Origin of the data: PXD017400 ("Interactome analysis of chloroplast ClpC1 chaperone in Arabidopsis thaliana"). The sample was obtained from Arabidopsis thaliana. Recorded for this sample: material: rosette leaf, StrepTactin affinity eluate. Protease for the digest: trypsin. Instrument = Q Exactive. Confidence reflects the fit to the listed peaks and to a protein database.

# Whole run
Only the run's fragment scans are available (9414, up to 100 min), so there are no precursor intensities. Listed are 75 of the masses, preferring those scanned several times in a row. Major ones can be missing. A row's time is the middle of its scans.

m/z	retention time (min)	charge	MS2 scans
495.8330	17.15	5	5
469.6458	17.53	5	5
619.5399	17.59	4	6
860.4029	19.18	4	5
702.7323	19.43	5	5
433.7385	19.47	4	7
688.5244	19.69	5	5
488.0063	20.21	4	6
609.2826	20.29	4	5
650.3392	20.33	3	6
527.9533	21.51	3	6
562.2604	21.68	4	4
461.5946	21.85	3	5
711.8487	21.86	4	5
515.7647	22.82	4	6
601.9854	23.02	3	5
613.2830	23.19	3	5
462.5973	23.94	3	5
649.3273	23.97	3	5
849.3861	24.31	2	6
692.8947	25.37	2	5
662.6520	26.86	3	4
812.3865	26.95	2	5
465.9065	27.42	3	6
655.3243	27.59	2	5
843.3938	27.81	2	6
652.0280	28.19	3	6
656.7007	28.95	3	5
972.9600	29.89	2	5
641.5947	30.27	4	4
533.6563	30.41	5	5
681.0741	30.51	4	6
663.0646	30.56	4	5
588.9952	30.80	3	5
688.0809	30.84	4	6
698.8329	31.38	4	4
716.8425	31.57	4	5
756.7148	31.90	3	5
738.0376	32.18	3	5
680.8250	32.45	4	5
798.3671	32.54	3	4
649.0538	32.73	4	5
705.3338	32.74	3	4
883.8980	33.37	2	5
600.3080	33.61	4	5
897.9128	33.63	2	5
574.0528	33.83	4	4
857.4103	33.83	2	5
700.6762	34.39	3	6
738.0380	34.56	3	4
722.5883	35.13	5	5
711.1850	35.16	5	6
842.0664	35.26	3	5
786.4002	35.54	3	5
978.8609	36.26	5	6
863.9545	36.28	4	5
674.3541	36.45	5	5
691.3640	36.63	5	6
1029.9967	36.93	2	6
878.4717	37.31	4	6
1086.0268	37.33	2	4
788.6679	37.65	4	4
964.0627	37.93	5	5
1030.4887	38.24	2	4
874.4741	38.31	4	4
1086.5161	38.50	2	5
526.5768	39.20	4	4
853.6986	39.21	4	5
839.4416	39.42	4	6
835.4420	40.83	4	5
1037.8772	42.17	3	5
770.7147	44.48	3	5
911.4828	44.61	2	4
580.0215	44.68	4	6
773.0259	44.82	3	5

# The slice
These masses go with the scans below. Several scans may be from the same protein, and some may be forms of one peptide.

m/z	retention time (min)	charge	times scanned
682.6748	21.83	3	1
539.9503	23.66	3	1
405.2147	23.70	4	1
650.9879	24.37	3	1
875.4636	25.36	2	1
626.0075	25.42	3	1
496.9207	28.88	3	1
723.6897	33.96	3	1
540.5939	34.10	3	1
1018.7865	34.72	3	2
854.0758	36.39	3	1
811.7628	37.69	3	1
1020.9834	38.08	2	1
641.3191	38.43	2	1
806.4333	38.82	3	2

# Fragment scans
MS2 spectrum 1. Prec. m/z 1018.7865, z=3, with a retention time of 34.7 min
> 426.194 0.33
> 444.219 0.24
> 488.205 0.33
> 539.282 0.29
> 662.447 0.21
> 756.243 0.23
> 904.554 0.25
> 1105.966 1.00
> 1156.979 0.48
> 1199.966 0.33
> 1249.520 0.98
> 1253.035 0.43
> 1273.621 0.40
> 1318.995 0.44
Assignments: y5 (488.205), y12 (1273.621), y21(2+) (1105.966), y23(2+) +WT (1249.520), b4-H2O (426.194), b5-H2O (539.282)
Peptide call: DNLTLWTSDM[Oxidation]TDEAGDEIKEASKPDGAE
Estimated confidence: possible
Protein: 14-3-3-like protein GF14 psi (GRF3, P42644), if the peptide is right

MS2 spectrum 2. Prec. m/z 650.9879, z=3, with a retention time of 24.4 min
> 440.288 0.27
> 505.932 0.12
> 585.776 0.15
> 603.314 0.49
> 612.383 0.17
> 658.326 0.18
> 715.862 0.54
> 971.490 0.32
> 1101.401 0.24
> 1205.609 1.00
Assignments: y8 (971.490), y10 +PH (1205.609), y10(2+) (603.314), y12(2+) +PQ (715.862), y11-H2O(2+) (658.326)
Peptide call: SYGNVPQPHAAIYYSQR
Estimated confidence: possible
Protein: 12-oxophytodienoate reductase 1 (OPR1, Q8LAH7), if the peptide is right

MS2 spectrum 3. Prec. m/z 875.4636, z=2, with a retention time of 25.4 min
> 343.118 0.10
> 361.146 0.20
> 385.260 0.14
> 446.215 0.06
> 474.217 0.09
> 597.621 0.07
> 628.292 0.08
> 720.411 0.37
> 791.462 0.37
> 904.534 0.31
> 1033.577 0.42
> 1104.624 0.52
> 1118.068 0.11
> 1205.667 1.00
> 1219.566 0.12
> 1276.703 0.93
Assignments: y3 +PIR (385.260), y6 +PTH (720.411), y7 +A (791.462), y8 +L (904.534), y9 +E (1033.577), y10 +A (1104.624), y11 +T (1205.667), y12 +A (1276.703), b5 (474.217), b7-H2O (628.292)
Peptide call: SASDIATAELAPTHPIR
Estimated confidence: confident
Protein: 14-3-3-like protein GF14 psi (GRF3, P42644)

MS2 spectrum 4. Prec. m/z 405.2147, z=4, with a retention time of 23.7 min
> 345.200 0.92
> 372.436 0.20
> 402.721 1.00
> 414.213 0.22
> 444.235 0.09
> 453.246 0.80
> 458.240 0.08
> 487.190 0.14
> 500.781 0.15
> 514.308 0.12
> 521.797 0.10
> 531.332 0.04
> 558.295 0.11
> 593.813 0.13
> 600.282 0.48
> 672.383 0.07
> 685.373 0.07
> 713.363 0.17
Assignments: y4 (531.332), y6(2+) +AS (345.200), y7(2+) +D (402.721), y8(2+) +T (453.246), b3 +LHY (414.213), b5 +AD (600.282), b6 +L (713.363), y4-NH3 (514.308), y6-NH3 (672.383), y8-H2O(2+) (444.235), y9-H2O(2+) (500.781), y10-H2O(2+) (558.295), y11-H2O(2+) (593.813)
Peptide call: LHYADLTDASSLRR
Estimated confidence: probable
Protein: GDP-mannose 4,6 dehydratase 2 (MUR1, P93031)

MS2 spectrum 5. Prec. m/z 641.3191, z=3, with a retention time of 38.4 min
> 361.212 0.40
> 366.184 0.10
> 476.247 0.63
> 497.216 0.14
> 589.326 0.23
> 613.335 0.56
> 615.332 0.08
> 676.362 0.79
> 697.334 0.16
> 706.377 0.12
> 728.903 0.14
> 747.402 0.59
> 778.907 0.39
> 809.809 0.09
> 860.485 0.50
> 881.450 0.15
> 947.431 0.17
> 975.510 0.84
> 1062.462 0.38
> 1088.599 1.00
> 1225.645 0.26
Assignments: y4 (476.247), y5 +L (589.326), y6 +S (676.362), y7 +A (747.402), y8 +L (860.485), y9 +D (975.510), y10 +L (1088.599), y11 +H (1225.645), y11(2+) (613.335), y14(2+) +TVM (778.907), b8 (947.431), b9 +D (1062.462), int(MHLD) (497.216)
Peptide call: DSYTVMHLDLASLDSVR
Estimated confidence: confident
Protein: Protochlorophyllide reductase B, chloroplastic (PORB, P21218) (or a close relative)

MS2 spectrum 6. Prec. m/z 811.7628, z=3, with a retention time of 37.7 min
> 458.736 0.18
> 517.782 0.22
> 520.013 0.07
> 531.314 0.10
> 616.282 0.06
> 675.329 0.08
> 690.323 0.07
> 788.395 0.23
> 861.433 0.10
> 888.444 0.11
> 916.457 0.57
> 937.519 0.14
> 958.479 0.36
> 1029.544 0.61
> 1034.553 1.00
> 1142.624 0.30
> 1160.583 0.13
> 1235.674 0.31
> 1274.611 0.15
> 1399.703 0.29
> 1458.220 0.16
Assignments: y5 (531.314), y10 (1034.553), y10(2+) (517.782), b6 (788.395), b7 +Q (916.457), b7(2+) (458.736), b8 +L (1029.544), b9 +L (1142.624), y12-NH3 (1274.611)
Peptide call: M[Oxidation]LREELQLLQEPGSYVGEVVK
Estimated confidence: probable
Protein: 26S proteasome regulatory subunit 8 homolog A (RPT6A, Q9C5U3) (or a close relative)

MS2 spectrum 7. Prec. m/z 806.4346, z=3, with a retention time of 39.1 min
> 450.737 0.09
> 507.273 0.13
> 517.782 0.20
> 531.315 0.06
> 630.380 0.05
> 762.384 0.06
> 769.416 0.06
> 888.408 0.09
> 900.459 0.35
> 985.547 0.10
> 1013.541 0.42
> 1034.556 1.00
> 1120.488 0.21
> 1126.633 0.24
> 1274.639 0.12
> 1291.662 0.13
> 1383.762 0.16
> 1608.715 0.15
Compared with scan 6, the neutral mass is about 15.98 Da lighter. The peaks in common include that scan's y5, y10 and y10(2+). Shifted by that mass, divided by the ion's charge: scan 6's b7 to 900.459, b7(2+) to 450.737, b8 to 1013.541, b9 to 1126.633.
Assignments: y5 (531.315), y6 +V (630.380), y10 (1034.556), y10(2+) (517.782), y12 +QE (1291.662), b7 (900.459), b7(2+) (450.737), b8 +L (1013.541), b8(2+) (507.273), b9 +L (1126.633), b13(2+) (769.416), y12-NH3 (1274.639), a8 (985.547)
Peptide call: MLREELQLLQEPGSYVGEVVK
Estimated confidence: probable
Protein: 26S proteasome regulatory subunit 8 homolog A (RPT6A, Q9C5U3) (or a close relative)

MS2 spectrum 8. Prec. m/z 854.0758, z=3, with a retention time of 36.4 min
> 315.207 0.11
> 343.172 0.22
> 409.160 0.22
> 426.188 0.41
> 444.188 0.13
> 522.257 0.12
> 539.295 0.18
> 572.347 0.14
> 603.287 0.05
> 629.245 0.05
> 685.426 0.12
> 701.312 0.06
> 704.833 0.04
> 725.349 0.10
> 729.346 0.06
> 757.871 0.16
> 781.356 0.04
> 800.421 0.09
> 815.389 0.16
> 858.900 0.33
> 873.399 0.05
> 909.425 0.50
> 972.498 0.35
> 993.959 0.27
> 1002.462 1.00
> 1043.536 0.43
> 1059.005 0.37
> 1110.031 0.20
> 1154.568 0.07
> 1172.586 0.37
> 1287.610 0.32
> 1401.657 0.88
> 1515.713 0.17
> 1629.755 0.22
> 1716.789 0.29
Assignments: y3 +APK (315.207), y5 +KE (572.347), y6 +I (685.426), y9 +GDD (972.498), y10 +A (1043.536), y11 +E (1172.586), y12 +D (1287.610), y13 +N (1401.657), y14(2+) +L (757.871), y15 +D (1629.755), y15(2+) (815.389), y16 +S (1716.789), y16(2+) (858.900), y17(2+) +T (909.425), y18(2+) +W (1002.462), b19(2+) (1059.005), y11-H2O (1154.568), y18-NH3(2+) (993.959), b6-H2O (725.349)
Peptide call: DNLTLWTSDLNDEAGDDIKEAPK
Estimated confidence: confident
Protein: 14-3-3-like protein GF14 upsilon (GRF5, P42645)

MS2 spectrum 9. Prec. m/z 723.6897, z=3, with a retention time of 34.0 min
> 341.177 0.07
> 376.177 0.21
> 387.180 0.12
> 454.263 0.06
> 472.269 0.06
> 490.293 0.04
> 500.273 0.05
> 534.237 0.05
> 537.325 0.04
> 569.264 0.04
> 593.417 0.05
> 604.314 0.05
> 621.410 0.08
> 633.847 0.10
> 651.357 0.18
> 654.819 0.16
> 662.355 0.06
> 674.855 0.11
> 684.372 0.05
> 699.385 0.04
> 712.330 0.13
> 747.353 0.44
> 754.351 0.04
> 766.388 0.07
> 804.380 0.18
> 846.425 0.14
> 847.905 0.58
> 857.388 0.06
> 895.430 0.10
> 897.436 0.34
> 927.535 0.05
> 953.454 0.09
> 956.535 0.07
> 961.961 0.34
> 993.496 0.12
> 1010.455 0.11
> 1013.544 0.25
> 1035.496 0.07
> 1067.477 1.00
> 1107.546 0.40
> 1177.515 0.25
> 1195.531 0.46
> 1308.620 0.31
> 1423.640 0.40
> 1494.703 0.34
Assignments: y4 (537.325), y5 +N (651.357), y6 +D (766.388), y7 +E (895.430), y8 +D (1010.455), y9 +G (1067.477), y9(2+) (534.237), y10 +Q (1195.531), y11 +L (1308.620), y11(2+) (654.819), y12 +D (1423.640), y12(2+) (712.330), y13 +A (1494.703), y14(2+) +L (804.380), y15(2+) +S (847.905), y16(2+) +V (897.436), y17(2+) +E (961.961), y18(2+) +F (1035.496), y10-H2O (1177.515), y17-NH3(2+) (953.454)
Peptide call: VFEVSLADLQGDEDNAYRK
Estimated confidence: confident
Protein: Small ribosomal subunit protein eS1z (RPS3AA, Q9CAV0)

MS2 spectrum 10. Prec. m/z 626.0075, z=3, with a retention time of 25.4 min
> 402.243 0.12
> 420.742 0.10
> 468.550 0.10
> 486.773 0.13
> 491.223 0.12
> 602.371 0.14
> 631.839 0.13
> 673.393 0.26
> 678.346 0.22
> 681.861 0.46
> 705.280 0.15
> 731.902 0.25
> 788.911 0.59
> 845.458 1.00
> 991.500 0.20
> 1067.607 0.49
Assignments: y4 (402.243), y6 +SI (602.371), y7 +A (673.393), y11 (1067.607), y14(2+) +TGH (681.861), y16(2+) +DV (788.911), y17(2+) +I (845.458)
Peptide call: SVIDVTGHGTHVASIVAGR
Estimated confidence: probable
Protein: Subtilisin-like protease SBT4.1 (SBT4.1, F4IG09)

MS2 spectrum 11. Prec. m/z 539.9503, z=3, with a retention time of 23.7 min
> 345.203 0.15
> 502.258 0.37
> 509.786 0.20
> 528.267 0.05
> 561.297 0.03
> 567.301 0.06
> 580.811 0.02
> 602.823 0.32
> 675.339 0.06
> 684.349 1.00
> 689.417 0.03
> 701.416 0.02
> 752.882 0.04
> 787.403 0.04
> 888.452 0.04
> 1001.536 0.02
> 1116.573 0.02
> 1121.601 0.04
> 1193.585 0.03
Assignments: y6 (689.417), y6(2+) (345.203), y9(2+) +LTD (509.786), y10(2+) +D (567.301), y11(2+) +A (602.823), y12(2+) +Y (684.349), y13(2+) +H (752.882), y13(3+) (502.258), y7-NH3 (787.403), y8-NH3 (888.452), y9-NH3 (1001.536), y10-NH3 (1116.573), y12-H2O(2+) (675.339)
Peptide call: LHYADLTDASSLRR
Estimated confidence: probable
Protein: GDP-mannose 4,6 dehydratase 2 (MUR1, P93031)

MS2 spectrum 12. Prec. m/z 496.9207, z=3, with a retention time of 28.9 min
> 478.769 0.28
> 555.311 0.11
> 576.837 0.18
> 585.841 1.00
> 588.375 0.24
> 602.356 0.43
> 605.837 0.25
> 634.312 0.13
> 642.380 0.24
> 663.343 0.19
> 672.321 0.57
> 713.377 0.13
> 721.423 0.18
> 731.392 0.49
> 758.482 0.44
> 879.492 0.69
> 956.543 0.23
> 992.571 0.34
Assignments: y6 (721.423), y8 +GT (879.492), y9 +L (992.571), y12(2+) +DSM (663.343)
Peptide call: YDSMLGTFKAEVK
Estimated confidence: probable
Protein: Glyceraldehyde-3-phosphate dehydrogenase GAPB, chloroplastic (GAPB, P25857)

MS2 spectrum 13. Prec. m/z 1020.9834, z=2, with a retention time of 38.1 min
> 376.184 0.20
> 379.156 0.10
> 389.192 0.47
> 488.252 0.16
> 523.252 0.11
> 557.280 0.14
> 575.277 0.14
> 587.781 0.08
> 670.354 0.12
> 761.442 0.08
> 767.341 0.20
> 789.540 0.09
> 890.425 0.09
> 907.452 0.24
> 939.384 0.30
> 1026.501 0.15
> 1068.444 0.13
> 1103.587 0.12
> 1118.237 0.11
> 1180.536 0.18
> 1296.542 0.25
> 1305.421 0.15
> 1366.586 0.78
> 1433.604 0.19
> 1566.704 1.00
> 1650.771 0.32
Relative to scan 9, this peptide measures about 128.10 Da lighter. Moved by the same mass: that scan's y7 to 767.341 (y6 here), y9 to 939.384 (y8 here), y11 to 1180.536 (y10 here), y13 to 1366.586 (y12 here).
Assignments: y6 (767.341), y8 +GD (939.384), y10 +LQ (1180.536), y12 +AD (1366.586), y14 +SL (1566.704), b3 +VFE (376.184)
Peptide call: VFEVSLADLQGDEDNAYR
Estimated confidence: probable
Protein: Small ribosomal subunit protein eS1z (RPS3AA, Q9CAV0)

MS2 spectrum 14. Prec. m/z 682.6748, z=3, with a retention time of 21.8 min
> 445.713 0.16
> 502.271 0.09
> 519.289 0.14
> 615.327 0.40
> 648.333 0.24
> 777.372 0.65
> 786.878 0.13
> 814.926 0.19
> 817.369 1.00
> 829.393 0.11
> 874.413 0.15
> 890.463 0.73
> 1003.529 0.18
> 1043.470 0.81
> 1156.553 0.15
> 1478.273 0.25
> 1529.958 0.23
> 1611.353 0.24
Assignments: y4 (519.289), y5 +E (648.333), y6 +E (777.372), y7 +L (890.463), y8 +L (1003.529), y8(2+) (502.271), y10(2+) +PE (615.327), b7 (817.369), b9 +PE (1043.470), b10 +L (1156.553)
Peptide call: ERLSSEDPELLEEERSK
Estimated confidence: probable
Protein: Phosphoglucan phosphatase DSP4, chloroplastic (DSP4, Q9FEB5)

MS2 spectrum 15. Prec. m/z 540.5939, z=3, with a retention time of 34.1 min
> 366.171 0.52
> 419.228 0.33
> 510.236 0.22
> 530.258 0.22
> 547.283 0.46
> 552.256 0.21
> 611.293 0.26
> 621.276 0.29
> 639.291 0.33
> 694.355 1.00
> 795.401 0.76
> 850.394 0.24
Assignments: y4 (419.228), y5 +Q (547.283), y6 +F (694.355), y7 +T (795.401), b4 (552.256), b5 +S (639.291), y5-NH3 (530.258), b5-H2O (621.276), a5 (611.293)
Peptide call: HDIWSWTFQNSAK
Estimated confidence: confident
Protein: Lectin-like protein (LLP, Q9LZF5)

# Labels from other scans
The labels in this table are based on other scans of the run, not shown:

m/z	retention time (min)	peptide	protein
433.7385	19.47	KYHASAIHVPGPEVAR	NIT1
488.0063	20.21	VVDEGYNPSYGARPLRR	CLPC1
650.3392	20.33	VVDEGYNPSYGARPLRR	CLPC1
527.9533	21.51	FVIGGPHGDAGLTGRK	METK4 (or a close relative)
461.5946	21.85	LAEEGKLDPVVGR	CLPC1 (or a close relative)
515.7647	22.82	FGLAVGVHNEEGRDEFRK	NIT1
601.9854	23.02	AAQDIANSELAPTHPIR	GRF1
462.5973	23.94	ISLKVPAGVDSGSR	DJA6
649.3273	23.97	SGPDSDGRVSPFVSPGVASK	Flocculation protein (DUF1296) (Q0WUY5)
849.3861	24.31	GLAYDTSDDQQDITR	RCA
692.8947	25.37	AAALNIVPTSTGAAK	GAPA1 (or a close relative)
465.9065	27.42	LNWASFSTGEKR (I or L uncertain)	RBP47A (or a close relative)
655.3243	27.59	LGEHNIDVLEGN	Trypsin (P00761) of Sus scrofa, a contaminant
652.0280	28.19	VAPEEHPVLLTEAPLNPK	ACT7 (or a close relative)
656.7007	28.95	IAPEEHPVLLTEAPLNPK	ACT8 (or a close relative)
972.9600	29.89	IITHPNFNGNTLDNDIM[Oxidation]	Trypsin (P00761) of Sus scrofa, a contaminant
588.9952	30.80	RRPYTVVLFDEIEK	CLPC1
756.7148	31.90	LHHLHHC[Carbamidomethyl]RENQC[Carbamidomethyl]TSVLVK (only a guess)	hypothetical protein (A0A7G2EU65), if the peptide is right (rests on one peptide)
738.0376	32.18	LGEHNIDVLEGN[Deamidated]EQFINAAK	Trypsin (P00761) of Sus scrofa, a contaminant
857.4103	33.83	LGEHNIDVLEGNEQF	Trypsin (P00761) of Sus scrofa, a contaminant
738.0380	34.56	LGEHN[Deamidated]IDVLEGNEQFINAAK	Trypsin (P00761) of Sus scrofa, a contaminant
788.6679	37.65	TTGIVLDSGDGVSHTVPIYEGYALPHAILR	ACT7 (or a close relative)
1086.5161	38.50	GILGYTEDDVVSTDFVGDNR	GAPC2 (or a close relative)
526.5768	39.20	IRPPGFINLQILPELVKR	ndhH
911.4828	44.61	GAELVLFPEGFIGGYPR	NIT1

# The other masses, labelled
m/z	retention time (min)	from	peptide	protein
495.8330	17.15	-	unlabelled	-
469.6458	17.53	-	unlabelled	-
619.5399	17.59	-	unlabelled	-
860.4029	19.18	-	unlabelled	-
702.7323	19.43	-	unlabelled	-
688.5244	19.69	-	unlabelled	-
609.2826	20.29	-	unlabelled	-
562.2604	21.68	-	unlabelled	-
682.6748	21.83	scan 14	ERLSSEDPELLEEERSK	DSP4
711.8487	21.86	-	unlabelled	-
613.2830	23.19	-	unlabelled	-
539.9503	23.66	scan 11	LHYADLTDASSLRR	MUR1
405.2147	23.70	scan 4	LHYADLTDASSLRR	MUR1
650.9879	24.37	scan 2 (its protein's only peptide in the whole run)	SYGNVPQPHAAIYYSQR (uncertain)	OPR1, if the peptide is right (rests on one peptide)
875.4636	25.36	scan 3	SASDIATAELAPTHPIR	GRF3
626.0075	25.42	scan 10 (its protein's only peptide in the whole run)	SVIDVTGHGTHVASIVAGR	SBT4.1 (rests on one peptide)
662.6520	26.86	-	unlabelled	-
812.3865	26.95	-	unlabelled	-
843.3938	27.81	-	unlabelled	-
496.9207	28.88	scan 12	YDSMLGTFKAEVK	GAPB
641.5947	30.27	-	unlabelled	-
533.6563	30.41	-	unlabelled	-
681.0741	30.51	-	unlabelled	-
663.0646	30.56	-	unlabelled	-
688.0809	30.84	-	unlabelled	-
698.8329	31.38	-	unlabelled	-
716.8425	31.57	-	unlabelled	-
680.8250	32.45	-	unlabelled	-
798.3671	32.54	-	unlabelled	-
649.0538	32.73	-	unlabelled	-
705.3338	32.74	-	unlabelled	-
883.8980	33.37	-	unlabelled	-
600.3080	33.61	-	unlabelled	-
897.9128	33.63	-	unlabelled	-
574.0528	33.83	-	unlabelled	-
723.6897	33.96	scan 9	VFEVSLADLQGDEDNAYRK	RPS3AA
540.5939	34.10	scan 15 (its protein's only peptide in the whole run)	HDIWSWTFQNSAK	LLP (rests on one peptide)
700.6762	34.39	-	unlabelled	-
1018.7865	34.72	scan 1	DNLTLWTSDM[Oxidation]TDEAGDEIKEASKPDGAE (uncertain)	GRF3, if the peptide is right
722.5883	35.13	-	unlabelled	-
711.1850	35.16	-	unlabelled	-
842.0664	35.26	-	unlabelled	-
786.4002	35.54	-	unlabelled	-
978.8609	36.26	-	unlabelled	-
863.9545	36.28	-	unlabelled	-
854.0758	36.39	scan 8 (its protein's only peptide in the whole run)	DNLTLWTSDLNDEAGDDIKEAPK	GRF5 (rests on one peptide)
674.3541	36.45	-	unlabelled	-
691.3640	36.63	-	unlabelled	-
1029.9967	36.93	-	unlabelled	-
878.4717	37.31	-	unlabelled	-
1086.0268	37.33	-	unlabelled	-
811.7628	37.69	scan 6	M[Oxidation]LREELQLLQEPGSYVGEVVK	RPT6A (or a close relative)
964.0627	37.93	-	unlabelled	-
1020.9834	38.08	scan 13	VFEVSLADLQGDEDNAYR	RPS3AA
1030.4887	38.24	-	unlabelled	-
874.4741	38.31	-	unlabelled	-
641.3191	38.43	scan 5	DSYTVMHLDLASLDSVR	PORB (or a close relative)
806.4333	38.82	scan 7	MLREELQLLQEPGSYVGEVVK	RPT6A (or a close relative)
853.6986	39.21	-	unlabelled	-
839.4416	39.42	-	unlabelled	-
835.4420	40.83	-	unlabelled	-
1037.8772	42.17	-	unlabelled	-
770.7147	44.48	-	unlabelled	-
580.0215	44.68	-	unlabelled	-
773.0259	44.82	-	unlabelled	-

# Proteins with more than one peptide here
- Scans 9 and 13: 2 peptides of Small ribosomal subunit protein eS1z (RPS3AA, Q9CAV0). These scans cover residues 65-83 of its 262 residues.